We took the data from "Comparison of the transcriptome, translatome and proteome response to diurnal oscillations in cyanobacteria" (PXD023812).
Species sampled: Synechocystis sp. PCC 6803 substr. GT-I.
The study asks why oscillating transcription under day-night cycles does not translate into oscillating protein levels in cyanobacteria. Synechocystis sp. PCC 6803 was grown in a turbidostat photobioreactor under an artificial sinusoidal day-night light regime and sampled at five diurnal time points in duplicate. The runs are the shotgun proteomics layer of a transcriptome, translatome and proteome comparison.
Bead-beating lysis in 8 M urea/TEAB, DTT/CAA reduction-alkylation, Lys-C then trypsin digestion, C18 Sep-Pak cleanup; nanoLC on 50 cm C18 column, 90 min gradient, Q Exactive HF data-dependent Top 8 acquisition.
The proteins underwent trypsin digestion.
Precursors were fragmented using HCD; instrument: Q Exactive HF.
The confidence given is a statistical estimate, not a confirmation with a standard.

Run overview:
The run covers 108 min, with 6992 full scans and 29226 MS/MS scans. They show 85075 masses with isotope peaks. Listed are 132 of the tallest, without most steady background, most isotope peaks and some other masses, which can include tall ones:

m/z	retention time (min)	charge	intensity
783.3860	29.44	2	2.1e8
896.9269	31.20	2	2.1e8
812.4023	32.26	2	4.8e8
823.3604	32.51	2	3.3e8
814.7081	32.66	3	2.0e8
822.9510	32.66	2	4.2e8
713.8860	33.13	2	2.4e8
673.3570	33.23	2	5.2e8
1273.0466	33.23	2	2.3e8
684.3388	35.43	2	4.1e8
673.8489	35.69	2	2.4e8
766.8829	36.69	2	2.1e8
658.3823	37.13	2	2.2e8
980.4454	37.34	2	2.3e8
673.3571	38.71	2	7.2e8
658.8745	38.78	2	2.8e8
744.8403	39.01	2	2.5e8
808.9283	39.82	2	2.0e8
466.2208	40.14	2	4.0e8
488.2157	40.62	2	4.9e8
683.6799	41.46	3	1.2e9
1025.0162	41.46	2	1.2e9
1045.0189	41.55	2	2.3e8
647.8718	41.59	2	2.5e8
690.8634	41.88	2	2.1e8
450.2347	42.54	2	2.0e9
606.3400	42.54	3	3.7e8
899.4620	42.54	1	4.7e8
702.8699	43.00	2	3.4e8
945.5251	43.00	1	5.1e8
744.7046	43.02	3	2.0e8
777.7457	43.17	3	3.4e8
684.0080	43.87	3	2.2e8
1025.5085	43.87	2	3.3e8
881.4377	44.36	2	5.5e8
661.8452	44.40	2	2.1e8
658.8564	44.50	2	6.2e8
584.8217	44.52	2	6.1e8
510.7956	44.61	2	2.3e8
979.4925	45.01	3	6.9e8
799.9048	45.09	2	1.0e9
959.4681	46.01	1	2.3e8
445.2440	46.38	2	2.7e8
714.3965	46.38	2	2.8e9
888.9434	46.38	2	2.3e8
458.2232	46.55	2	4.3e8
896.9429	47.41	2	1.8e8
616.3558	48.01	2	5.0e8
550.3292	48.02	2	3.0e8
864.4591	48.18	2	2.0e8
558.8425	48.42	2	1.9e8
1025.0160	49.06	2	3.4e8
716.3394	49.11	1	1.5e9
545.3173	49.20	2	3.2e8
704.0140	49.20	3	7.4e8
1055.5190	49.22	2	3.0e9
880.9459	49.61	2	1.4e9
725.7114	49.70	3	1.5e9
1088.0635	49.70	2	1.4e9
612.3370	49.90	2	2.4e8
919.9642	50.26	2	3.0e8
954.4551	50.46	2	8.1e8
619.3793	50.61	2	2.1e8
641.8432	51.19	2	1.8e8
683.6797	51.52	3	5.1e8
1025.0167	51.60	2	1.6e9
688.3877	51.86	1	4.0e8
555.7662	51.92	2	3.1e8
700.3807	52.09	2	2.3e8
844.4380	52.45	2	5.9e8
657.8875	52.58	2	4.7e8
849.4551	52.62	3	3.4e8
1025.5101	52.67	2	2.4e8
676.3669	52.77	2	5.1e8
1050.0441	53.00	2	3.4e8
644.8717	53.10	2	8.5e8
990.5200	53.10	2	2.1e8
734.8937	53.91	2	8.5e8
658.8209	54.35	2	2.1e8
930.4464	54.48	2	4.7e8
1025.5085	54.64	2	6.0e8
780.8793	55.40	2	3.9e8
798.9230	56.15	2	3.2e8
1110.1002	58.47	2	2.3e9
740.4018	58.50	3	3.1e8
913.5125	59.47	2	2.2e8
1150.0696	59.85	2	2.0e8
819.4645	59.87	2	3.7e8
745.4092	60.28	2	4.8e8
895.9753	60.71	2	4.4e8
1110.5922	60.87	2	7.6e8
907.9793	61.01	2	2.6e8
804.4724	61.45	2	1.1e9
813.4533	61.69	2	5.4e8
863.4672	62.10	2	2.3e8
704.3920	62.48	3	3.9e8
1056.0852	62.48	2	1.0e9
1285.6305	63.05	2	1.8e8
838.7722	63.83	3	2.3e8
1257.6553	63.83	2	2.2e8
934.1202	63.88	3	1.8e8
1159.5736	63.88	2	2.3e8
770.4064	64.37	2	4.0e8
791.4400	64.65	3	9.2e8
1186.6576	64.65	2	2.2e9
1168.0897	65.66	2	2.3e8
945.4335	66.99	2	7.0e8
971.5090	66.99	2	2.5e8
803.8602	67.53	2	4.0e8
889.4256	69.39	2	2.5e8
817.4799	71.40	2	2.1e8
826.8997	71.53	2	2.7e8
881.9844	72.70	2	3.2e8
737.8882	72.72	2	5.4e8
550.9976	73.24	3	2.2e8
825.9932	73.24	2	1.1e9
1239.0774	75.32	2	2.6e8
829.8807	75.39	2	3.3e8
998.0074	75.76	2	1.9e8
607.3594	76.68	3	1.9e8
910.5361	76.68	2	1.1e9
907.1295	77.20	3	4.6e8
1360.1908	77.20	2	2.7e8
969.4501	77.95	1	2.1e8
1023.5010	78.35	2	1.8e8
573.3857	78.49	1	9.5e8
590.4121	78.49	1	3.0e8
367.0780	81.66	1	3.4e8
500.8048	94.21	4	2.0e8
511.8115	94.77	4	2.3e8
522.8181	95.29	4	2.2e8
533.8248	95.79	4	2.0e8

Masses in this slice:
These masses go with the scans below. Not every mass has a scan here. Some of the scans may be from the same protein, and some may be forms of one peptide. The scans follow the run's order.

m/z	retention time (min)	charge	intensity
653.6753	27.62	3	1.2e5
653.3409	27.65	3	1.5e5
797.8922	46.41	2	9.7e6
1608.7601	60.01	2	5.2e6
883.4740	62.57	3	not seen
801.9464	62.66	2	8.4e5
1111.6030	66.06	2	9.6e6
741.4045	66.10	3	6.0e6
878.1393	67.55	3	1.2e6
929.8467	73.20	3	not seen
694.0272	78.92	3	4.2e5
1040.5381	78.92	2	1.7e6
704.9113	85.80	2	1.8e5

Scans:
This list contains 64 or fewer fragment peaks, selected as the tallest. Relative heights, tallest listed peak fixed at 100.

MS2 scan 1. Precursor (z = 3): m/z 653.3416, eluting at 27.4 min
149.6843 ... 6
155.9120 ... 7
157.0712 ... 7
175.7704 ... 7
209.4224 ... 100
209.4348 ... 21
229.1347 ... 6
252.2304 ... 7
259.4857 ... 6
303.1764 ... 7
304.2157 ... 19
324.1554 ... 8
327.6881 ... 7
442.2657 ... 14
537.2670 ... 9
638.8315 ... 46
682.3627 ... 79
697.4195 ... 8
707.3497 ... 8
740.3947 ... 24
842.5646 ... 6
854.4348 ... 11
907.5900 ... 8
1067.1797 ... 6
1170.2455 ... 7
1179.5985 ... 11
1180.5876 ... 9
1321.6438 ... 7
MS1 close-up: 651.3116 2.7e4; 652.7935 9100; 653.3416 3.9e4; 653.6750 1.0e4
Peak labels:
m/z 442.2657: y4
m/z 740.3947: y7 +PSN
m/z 854.4348: y8 +N
m/z 1179.5985: y11 +PEV
m/z 638.8315: y12++ +P
m/z 682.3627: b8
m/z 324.1554: internal-PPE
m/z 537.2670: internal-PPEVN
First choice: SGGRGGPIPPEVNPSNPPTK
Match probability: 90%

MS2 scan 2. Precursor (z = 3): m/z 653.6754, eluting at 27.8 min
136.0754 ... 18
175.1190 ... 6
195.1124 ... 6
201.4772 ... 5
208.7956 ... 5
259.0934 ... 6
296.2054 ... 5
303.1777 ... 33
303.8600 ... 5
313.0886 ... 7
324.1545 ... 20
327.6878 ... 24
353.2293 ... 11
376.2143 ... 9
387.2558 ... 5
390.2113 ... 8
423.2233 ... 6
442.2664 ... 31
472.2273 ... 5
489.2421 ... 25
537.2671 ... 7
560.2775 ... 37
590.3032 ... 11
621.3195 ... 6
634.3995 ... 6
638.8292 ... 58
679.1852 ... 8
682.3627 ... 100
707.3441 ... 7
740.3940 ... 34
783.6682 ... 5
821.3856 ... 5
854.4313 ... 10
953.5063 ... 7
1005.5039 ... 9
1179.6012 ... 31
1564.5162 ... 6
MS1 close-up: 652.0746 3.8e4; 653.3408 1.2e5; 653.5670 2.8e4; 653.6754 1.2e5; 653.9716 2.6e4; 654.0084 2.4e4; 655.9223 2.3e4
Peak labels:
m/z 442.2664: y4
m/z 740.3940: y7 +PSN
m/z 854.4313: y8 +N
m/z 953.5063: y9 +V
m/z 1179.6012: y11 +PE
m/z 590.3032: y11++
m/z 638.8292: y12++ +P
m/z 472.2273: b6
m/z 682.3627: b8 +PI
m/z 390.2113: b9++ +P
m/z 1005.5039: b11 +PE
m/z 195.1124: internal-PP
m/z 324.1545: internal-PPE
m/z 423.2233: internal-PPEV
m/z 537.2671: internal-PPEVN
First choice: SGGRGGPIPPEVNPSNPPTK at M+1
Match probability: 90%

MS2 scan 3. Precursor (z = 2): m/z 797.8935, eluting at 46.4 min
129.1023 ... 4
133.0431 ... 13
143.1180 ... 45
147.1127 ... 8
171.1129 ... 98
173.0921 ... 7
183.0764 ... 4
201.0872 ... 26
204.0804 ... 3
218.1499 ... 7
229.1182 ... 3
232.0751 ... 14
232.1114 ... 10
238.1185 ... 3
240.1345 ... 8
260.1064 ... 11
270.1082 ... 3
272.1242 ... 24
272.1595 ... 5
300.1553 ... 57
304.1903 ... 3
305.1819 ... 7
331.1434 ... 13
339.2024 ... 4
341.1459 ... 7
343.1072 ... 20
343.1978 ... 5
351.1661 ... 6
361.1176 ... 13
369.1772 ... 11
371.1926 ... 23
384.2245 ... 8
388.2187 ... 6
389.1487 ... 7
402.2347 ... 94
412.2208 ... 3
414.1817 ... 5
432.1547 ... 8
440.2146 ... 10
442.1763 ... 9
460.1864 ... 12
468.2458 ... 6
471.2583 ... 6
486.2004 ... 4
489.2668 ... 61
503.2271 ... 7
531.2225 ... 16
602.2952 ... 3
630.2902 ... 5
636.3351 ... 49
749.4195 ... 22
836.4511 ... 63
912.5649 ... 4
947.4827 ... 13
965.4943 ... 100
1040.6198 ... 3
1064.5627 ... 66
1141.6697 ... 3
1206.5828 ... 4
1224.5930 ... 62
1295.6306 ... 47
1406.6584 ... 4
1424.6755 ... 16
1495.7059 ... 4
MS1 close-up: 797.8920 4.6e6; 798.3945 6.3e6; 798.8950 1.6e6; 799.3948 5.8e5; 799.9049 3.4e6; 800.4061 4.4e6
Peak labels:
m/z 147.1127: y1 +K
m/z 218.1499: y2 +A
m/z 305.1819: y3 +S
m/z 402.2347: y4 +P
m/z 489.2668: y5 +S
m/z 636.3351: y6 +F
m/z 749.4195: y7 +L
m/z 836.4511: y8 +S
m/z 965.4943: y9 +E
m/z 1064.5627: y10 +V
m/z 1224.5930: y11 +C(+57.02)
m/z 1295.6306: y12 +A
m/z 1424.6755: y13 +E
m/z 1495.7059: y14 +A
m/z 171.1129: b2 +VA
m/z 300.1553: b3 +E
m/z 371.1926: b4 +A
m/z 531.2225: b5 +C(+57.02)
m/z 630.2902: b6 +V
m/z 129.1023: y1-H2O
m/z 384.2245: y4-H2O
m/z 471.2583: y5-H2O
m/z 947.4827: y9-H2O
m/z 1206.5828: y11-H2O
m/z 1406.6584: y13-H2O
m/z 143.1180: a2
m/z 272.1595: a3
m/z 343.1978: a4
m/z 503.2271: a5
m/z 602.2952: a6
m/z 173.0921: internal-AE-CO
m/z 183.0764: internal-AE-H2O
m/z 201.0872: internal-AE
m/z 204.0804: internal-AC(+57.02)-CO
m/z 229.1182: internal-VE
m/z 232.0751: internal-AC(+57.02)
m/z 232.1114: internal-C(+57.02)V-CO
m/z 260.1064: internal-C(+57.02)V
m/z 272.1242: internal-AEA
m/z 331.1434: internal-AC(+57.02)V
m/z 343.1072: internal-EAC(+57.02)-H2O
m/z 361.1176: internal-EAC(+57.02)
m/z 389.1487: internal-C(+57.02)VE
m/z 432.1547: internal-AEAC(+57.02)
m/z 460.1864: internal-EAC(+57.02)V
m/z 133.0431: imm. C(cam)
First choice: VAEAC(+57.02)VESLFSPSAK
Match probability: 99%

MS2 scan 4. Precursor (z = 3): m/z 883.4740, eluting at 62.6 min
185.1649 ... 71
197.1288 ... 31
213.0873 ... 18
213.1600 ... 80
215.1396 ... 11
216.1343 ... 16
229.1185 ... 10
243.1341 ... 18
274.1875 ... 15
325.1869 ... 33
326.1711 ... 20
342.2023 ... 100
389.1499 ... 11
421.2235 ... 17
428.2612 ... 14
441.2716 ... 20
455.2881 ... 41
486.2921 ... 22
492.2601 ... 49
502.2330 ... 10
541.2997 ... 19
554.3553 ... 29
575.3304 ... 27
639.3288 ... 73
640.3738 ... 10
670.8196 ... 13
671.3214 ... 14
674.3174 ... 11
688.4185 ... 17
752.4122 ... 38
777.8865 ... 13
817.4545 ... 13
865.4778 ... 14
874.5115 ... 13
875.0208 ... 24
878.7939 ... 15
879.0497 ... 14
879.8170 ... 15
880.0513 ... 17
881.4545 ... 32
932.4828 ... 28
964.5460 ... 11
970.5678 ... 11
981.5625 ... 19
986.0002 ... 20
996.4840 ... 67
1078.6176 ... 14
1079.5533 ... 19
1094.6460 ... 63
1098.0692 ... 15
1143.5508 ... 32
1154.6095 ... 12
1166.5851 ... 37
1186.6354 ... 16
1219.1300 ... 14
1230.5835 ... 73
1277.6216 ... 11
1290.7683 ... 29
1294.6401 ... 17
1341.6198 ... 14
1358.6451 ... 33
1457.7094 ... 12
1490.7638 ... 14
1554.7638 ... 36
Peak labels:
m/z 274.1875: y2 +VR
m/z 421.2235: y3 +M(+15.99)
m/z 492.2601: y4 +A
m/z 639.3288: y5 +F
m/z 752.4122: y6 +L
m/z 881.4545: y7 +E
m/z 996.4840: y8 +D
m/z 1143.5508: y9 +F
m/z 1230.5835: y10 +S
m/z 1358.6451: y11 +Q
m/z 1457.7094: y12 +V
m/z 1554.7638: y13 +P
m/z 777.8865: y13++
m/z 213.1600: b2 +IV
m/z 342.2023: b3 +E
m/z 455.2881: b4 +I
m/z 554.3553: b5 +V
m/z 981.5625: b9
m/z 1094.6460: b10 +I
m/z 1290.7683: b12 +PV
m/z 428.2612: y4-CH4SO
m/z 575.3304: y5-CH4SO
m/z 688.4185: y6-CH4SO
m/z 817.4545: y7-CH4SO
m/z 932.4828: y8-CH4SO
m/z 1079.5533: y9-CH4SO
m/z 1166.5851: y10-CH4SO
m/z 1294.6401: y11-CH4SO
m/z 1341.6198: y11-NH3
m/z 670.8196: y11-H2O++
m/z 1490.7638: y13-CH4SO
m/z 185.1649: a2
m/z 197.1288: internal-PV
m/z 213.0873: internal-PD
m/z 215.1396: internal-EI-CO
m/z 216.1343: internal-SK
m/z 229.1185: internal-VE
m/z 243.1341: internal-EI
m/z 325.1869: internal-PVQ
m/z 326.1711: internal-PDI
m/z 441.2716: internal-VEIV
m/z 674.3174: internal-PVQSFD
m/z 671.3214: y11-H2O++ isotope
First choice: IVEIVSKPDIPVQSFDELFAM(+15.99)VR
Match probability: 99%

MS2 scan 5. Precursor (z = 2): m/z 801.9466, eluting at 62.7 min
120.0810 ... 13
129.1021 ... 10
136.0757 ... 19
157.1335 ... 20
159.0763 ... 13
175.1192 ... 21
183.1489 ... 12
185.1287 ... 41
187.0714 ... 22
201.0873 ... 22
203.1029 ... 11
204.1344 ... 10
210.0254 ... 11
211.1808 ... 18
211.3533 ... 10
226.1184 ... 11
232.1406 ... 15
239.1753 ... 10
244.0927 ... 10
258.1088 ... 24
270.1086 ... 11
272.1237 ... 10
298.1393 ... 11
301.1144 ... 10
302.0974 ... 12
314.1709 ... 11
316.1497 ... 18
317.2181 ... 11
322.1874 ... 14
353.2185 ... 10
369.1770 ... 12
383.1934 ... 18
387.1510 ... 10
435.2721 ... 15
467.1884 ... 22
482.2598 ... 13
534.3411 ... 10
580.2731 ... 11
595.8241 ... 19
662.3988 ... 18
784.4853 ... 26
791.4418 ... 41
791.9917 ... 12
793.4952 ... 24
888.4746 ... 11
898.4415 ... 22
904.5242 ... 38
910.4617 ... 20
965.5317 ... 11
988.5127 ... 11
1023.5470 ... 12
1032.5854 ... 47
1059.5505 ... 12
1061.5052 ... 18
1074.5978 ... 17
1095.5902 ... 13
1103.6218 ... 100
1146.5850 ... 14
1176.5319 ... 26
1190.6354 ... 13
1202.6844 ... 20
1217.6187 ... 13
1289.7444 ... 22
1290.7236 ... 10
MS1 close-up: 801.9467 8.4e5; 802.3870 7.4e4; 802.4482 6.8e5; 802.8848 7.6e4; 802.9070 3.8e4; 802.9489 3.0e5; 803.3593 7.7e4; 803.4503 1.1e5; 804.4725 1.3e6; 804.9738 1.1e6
Peak labels:
m/z 175.1192: y1 +R
m/z 322.1874: y2 +F
m/z 435.2721: y3 +L
m/z 534.3411: y4 +V
m/z 662.3988: y5 +Q
m/z 791.4418: y6 +E
m/z 904.5242: y7 +I
m/z 1032.5854: y8 +Q
m/z 1103.6218: y9 +A
m/z 1202.6844: y10 +V
m/z 185.1287: b2 +LA
m/z 314.1709: b3 +E
m/z 383.1934: b4-H2O
m/z 482.2598: b5-H2O
m/z 157.1335: a2
m/z 201.0873: internal-AE
m/z 258.1088: internal-EQ
m/z 298.1393: internal-ESV-H2O
m/z 316.1497: internal-ESV
m/z 120.0810: imm. F
First choice: LAESVAQIEQVLFR
Match probability: 99%

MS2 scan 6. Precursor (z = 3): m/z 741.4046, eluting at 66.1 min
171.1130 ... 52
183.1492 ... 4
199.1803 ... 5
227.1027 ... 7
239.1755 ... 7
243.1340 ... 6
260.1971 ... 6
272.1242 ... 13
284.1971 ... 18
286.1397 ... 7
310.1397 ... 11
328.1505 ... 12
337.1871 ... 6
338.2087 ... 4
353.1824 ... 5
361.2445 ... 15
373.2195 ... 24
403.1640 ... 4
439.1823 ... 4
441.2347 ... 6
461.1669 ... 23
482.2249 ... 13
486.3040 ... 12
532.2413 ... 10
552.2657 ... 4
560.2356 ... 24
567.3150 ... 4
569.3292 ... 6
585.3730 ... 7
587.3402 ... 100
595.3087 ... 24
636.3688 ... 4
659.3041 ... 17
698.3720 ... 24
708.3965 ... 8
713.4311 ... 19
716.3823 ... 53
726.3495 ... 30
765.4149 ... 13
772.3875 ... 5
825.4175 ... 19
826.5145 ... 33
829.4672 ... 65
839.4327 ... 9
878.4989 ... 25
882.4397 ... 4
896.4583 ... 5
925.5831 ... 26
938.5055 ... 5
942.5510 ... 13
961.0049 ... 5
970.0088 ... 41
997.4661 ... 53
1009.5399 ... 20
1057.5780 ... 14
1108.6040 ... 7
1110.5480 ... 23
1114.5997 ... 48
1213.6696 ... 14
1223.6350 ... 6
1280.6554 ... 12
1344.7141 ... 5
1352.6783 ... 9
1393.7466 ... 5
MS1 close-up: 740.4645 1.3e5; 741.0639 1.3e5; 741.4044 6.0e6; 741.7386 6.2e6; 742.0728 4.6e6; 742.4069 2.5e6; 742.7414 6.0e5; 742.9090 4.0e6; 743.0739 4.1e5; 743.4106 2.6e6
Peak labels:
m/z 260.1971: y2 +IK
m/z 361.2445: y3 +T
m/z 587.3402: y5 +PE
m/z 716.3823: y6 +E
m/z 829.4672: y7 +L
m/z 942.5510: y8 +L
m/z 1057.5780: y9 +D
m/z 1114.5997: y10 +G
m/z 1213.6696: y11 +V
m/z 1344.7141: y12 +M
m/z 970.0088: y18++
m/z 171.1130: b2 +AV
m/z 284.1971: b3 +L
m/z 636.3688: b7
m/z 765.4149: b8 +E
m/z 878.4989: b9 +I
m/z 1009.5399: b10 +M
m/z 1108.6040: b11 +V
m/z 1280.6554: b13 +GD
m/z 1393.7466: b14 +L
m/z 569.3292: y5-H2O
m/z 698.3720: y6-H2O
m/z 961.0049: y18-H2O++
m/z 227.1027: internal-EP
m/z 243.1340: internal-EI
m/z 272.1242: internal-VGD
m/z 286.1397: internal-GDL
m/z 310.1397: internal-PET-H2O
m/z 328.1505: internal-PET
m/z 353.1824: internal-PPGT
m/z 403.1640: internal-MVGD
m/z 441.2347: internal-PETI
m/z 482.2249: internal-PPGTE
m/z 595.3087: internal-PPGTEI
First choice: AVLPPGTEIMVGDLLEPETIK
Match probability: 99%

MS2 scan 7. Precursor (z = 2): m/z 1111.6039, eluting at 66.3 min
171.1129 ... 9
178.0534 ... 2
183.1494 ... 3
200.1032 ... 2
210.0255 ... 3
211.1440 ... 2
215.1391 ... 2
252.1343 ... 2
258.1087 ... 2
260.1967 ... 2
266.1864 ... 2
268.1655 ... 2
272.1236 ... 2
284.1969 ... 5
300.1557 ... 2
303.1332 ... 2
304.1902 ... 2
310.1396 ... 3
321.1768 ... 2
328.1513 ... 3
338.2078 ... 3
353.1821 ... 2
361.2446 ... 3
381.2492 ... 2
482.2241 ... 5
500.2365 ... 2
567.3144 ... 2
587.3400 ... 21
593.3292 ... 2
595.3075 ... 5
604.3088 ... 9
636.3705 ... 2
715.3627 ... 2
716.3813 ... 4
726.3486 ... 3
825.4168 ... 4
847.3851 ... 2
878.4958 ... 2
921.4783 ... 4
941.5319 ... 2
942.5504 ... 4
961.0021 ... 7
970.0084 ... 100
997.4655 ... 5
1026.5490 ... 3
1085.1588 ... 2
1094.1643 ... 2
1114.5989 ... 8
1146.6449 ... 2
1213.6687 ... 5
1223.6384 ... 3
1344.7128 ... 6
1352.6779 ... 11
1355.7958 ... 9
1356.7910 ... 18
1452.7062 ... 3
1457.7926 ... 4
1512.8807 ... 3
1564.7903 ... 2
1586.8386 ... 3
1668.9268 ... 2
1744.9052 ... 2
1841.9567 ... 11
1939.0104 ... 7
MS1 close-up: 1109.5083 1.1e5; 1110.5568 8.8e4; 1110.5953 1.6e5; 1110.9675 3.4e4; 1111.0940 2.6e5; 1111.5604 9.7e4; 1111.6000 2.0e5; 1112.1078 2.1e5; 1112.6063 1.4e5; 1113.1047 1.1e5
Same neutral mass as scan 6, at another charge and at about the same time. Shared peaks include scan 6's y3, y5, y6, y8, y10, y11, y12 and y18++.
Peak labels:
m/z 260.1967: y2 +IK
m/z 361.2446: y3 +T
m/z 587.3400: y5 +PE
m/z 716.3813: y6 +E
m/z 942.5504: y8 +LL
m/z 1114.5989: y10 +GD
m/z 1213.6687: y11 +V
m/z 1344.7128: y12 +M
m/z 1457.7926: y13 +I
m/z 1586.8386: y14 +E
m/z 1744.9052: y16 +GT
m/z 1841.9567: y17 +P
m/z 921.4783: y17++
m/z 1939.0104: y18 +P
m/z 970.0084: y18++
m/z 1026.5490: y19++ +L
m/z 171.1129: b2 +AV
m/z 284.1969: b3 +L
m/z 381.2492: b4 +P
m/z 636.3705: b7 +PGT
m/z 878.4958: b9 +EI
m/z 961.0021: y18-H2O++
m/z 266.1864: b3-H2O
m/z 183.1494: internal-LP-CO
m/z 211.1440: internal-LP
m/z 215.1391: internal-TI
m/z 252.1343: internal-PPG
m/z 272.1236: internal-VGD
m/z 310.1396: internal-PET-H2O
m/z 328.1513: internal-PET
m/z 353.1821: internal-PPGT
m/z 482.2241: internal-PPGTE
m/z 595.3075: internal-PPGTEI
First choice: AVLPPGTEIMVGDLLEPETIK
Match probability: 99%

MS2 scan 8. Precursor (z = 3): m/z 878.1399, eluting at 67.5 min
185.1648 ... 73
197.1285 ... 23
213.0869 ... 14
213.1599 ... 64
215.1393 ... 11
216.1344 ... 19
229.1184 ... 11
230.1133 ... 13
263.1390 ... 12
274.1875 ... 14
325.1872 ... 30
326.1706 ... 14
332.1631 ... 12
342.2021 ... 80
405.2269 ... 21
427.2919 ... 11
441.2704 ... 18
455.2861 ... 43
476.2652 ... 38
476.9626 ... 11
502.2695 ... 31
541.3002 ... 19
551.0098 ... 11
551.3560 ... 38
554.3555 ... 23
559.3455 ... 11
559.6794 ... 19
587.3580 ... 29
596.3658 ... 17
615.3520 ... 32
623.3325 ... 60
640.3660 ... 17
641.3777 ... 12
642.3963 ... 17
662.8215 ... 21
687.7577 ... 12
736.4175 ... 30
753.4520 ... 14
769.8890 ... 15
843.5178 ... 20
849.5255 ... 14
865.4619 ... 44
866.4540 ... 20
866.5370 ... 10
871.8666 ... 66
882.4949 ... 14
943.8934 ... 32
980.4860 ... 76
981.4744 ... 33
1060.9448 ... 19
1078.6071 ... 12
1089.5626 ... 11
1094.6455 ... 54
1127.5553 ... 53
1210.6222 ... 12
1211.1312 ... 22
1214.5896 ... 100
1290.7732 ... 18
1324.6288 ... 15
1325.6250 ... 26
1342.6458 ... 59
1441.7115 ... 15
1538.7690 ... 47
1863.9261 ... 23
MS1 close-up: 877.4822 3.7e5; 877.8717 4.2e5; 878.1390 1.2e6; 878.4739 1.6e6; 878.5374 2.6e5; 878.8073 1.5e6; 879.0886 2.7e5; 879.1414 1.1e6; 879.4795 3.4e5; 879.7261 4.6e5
Compared with scan 4, the neutral mass is about 16.00 Da lighter. The peaks in common include scan 4's b2, b3, b4, b5, b10, b12 and y2. Moved by the same mass: that scan's y3 to 405.2269, y4 to 476.2652, y5 to 623.3325, y6 to 736.4175, y7 to 865.4619.
Peak labels:
m/z 274.1875: y2 +VR
m/z 405.2269: y3 +M
m/z 476.2652: y4 +A
m/z 623.3325: y5 +F
m/z 736.4175: y6 +L
m/z 865.4619: y7 +E
m/z 980.4860: y8 +D
m/z 1127.5553: y9 +F
m/z 1214.5896: y10 +S
m/z 1342.6458: y11 +Q
m/z 1441.7115: y12 +V
m/z 1538.7690: y13 +P
m/z 769.8890: y13++
m/z 1863.9261: y16 +PDI
m/z 1089.5626: y19++ +VSK
m/z 1210.6222: y21++ +EI
m/z 213.1599: b2 +IV
m/z 342.2021: b3 +E
m/z 455.2861: b4 +I
m/z 554.3555: b5 +V
m/z 866.5370: b8 +SKP
m/z 1094.6455: b10 +DI
m/z 1290.7732: b12 +PV
m/z 1324.6288: y11-H2O
m/z 1325.6250: y11-NH3
m/z 662.8215: y11-H2O++
m/z 185.1648: a2
m/z 427.2919: a4
m/z 197.1285: internal-PV
m/z 213.0869: internal-PD
m/z 216.1344: internal-SK
m/z 229.1184: internal-VE
m/z 325.1872: internal-PVQ
m/z 326.1706: internal-PDI
m/z 441.2704: internal-VEIV
m/z 1211.1312: y21++ isotope
First choice: IVEIVSKPDIPVQSFDELFAMVR
Match probability: 99%

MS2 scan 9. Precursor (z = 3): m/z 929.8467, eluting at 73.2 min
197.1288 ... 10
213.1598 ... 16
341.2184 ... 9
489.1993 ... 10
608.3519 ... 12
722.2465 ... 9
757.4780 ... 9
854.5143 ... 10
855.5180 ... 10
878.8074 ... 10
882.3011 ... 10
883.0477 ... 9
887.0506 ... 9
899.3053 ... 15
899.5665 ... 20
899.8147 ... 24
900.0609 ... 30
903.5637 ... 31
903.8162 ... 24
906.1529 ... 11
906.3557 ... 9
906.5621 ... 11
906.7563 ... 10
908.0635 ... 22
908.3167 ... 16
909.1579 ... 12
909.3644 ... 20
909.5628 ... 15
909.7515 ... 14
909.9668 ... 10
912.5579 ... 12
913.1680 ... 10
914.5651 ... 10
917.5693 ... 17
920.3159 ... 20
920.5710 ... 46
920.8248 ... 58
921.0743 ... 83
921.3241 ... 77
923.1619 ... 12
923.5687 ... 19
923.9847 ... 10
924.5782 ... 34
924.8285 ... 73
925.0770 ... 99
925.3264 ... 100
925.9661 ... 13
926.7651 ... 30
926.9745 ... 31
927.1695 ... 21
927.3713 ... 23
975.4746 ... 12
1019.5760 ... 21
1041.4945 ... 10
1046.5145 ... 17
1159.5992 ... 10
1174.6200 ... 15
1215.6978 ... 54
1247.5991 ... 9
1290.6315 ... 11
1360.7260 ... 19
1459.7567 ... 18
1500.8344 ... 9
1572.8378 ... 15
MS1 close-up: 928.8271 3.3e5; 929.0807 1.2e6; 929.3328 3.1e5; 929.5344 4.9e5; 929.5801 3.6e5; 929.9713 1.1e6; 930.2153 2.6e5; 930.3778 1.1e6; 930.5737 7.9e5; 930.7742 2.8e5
Peak labels:
m/z 757.4780: y7
m/z 1019.5760: y9 +FD
m/z 1215.6978: y11 +PV
m/z 608.3519: y11++
m/z 1500.8344: y14 +GDL
m/z 213.1598: b2 +LV
m/z 341.2184: b4 +AG
m/z 1174.6200: b13
m/z 1459.7567: b16 +IGD
m/z 1572.8378: b17 +L
First choice: LVAGVSPGHGGELIGDLPVFDLVDLAVK
Match probability: 90%

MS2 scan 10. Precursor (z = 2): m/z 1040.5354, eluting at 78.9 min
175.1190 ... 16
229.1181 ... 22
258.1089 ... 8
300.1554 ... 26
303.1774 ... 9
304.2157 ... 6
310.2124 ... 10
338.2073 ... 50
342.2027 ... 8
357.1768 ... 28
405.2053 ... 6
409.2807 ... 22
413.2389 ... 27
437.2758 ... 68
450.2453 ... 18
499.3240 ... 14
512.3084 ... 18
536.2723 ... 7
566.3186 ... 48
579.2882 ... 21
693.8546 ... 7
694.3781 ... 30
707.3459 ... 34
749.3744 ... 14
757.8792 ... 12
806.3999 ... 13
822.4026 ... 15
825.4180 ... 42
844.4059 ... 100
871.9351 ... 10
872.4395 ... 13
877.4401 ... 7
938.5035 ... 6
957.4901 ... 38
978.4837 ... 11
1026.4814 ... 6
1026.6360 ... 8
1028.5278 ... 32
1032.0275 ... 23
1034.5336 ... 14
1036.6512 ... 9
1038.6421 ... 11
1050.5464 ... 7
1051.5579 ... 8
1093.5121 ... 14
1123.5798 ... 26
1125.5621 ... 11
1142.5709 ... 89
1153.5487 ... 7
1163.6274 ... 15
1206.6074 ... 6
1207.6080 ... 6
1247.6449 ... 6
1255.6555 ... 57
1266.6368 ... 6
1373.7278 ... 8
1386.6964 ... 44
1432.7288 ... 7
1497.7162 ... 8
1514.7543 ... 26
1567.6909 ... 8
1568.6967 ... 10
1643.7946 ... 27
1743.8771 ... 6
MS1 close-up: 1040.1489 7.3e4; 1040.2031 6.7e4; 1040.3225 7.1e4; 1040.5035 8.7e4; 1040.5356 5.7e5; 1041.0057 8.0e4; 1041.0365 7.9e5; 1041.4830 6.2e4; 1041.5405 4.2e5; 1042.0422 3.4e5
Peak labels:
m/z 175.1190: y1 +R
m/z 303.1774: y2 +Q
m/z 450.2453: y3 +F
m/z 579.2882: y4 +E
m/z 707.3459: y5 +Q
m/z 844.4059: y6 +H
m/z 957.4901: y7 +I
m/z 1028.5278: y8 +A
m/z 1142.5709: y9 +N
m/z 1255.6555: y10 +I
m/z 1386.6964: y11 +M
m/z 693.8546: y11++
m/z 1514.7543: y12 +Q
m/z 757.8792: y12++
m/z 1643.7946: y13 +E
m/z 822.4026: y13++
m/z 871.9351: y14++ +V
m/z 338.2073: b3 +(-17.03)-QII
m/z 437.2758: b4 +V
m/z 566.3186: b5 +E
m/z 694.3781: b6 +Q
m/z 825.4180: b7 +M
m/z 938.5035: b8 +I
m/z 1123.5798: b10 +NA
m/z 1373.7278: b12 +IH
m/z 1497.7162: y12-NH3
m/z 749.3744: y12-NH3++
m/z 1034.5336: b9-H2O
m/z 310.2124: a3
m/z 409.2807: a4
m/z 1032.0275: p-NH3++
m/z 229.1181: internal-VE
m/z 258.1089: internal-EQ
m/z 342.2027: internal-IVE
m/z 357.1768: internal-VEQ
m/z 872.4395: y14++ isotope
First choice: (-17.03)-QIIVEQMINAIHQEFQR
Match probability: 99%

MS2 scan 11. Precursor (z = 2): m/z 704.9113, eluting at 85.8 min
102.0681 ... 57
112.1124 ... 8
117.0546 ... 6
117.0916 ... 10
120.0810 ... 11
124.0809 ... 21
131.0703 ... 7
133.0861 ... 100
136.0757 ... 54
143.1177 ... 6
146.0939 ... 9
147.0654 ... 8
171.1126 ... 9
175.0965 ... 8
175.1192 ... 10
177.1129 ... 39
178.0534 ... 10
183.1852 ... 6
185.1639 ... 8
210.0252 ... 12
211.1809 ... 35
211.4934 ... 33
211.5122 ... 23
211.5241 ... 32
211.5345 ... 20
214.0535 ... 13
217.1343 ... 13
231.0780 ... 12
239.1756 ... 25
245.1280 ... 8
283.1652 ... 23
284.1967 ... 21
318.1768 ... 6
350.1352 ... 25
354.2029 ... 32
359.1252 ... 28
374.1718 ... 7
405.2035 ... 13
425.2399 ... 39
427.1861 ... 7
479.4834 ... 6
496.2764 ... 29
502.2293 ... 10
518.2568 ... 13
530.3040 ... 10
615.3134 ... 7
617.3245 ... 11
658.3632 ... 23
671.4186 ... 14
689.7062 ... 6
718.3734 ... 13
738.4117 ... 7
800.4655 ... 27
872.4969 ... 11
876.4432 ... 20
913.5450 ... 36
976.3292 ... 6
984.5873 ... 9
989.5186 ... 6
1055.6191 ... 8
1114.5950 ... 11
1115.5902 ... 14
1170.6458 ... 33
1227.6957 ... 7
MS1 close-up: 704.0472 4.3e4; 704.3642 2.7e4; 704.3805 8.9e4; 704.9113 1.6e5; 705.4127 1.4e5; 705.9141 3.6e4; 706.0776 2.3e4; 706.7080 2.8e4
Peak labels:
m/z 175.1192: y1 +R
m/z 671.4186: y7
m/z 800.4655: y8 +E
m/z 913.5450: y9 +L
m/z 984.5873: y10 +A
m/z 1055.6191: y11 +A
m/z 1170.6458: y12 +D
m/z 239.1756: b2 +(+26.02)-VL
m/z 354.2029: b3 +D
m/z 425.2399: b4 +A
m/z 496.2764: b5 +A
m/z 738.4117: b7 +LE
m/z 211.1809: a2
First choice: (+26.02)-VLDAALEAIAAGIR
Match probability: 85%
Next best: something unlisted - 15%

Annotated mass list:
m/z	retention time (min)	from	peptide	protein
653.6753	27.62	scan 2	SGGRGGPIPPEVNPSNPPTK at M+1	Sll0148 protein (P74453)
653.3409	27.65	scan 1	SGGRGGPIPPEVNPSNPPTK	Sll0148 protein (P74453)
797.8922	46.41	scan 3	VAEAC(+57.02)VESLFSPSAK	ycf39
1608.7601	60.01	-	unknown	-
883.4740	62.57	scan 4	IVEIVSKPDIPVQSFDELFAM(+15.99)VR	ycf39
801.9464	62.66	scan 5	LAESVAQIEQVLFR	Regulatory components of sensory transduction system (P73724)
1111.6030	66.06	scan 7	AVLPPGTEIMVGDLLEPETIK	ycf39
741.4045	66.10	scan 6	AVLPPGTEIMVGDLLEPETIK	ycf39
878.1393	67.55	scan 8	IVEIVSKPDIPVQSFDELFAMVR	ycf39
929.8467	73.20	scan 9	LVAGVSPGHGGELIGDLPVFDLVDLAVK	sucD
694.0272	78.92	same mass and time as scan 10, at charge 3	(-17.03)-QIIVEQMINAIHQEFQR	Slr0909 protein (Q55375)
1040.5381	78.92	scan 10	(-17.03)-QIIVEQMINAIHQEFQR	Slr0909 protein (Q55375)
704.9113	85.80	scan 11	(+26.02)-VLDAALEAIAAGIR	sucD

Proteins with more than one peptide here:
- Scans 3, 4, 6, 7 and 8: 3 peptides of Ycf39 protein (ycf39, P74029). These scans cover residues 39-59, 180-194 and 197-219 of its 219 residues.
- Scans 9 and 11: 2 peptides of Succinyl-CoA synthetase (sucD, P74286). These scans cover residues 33-60 and 77-90 of its 302 residues.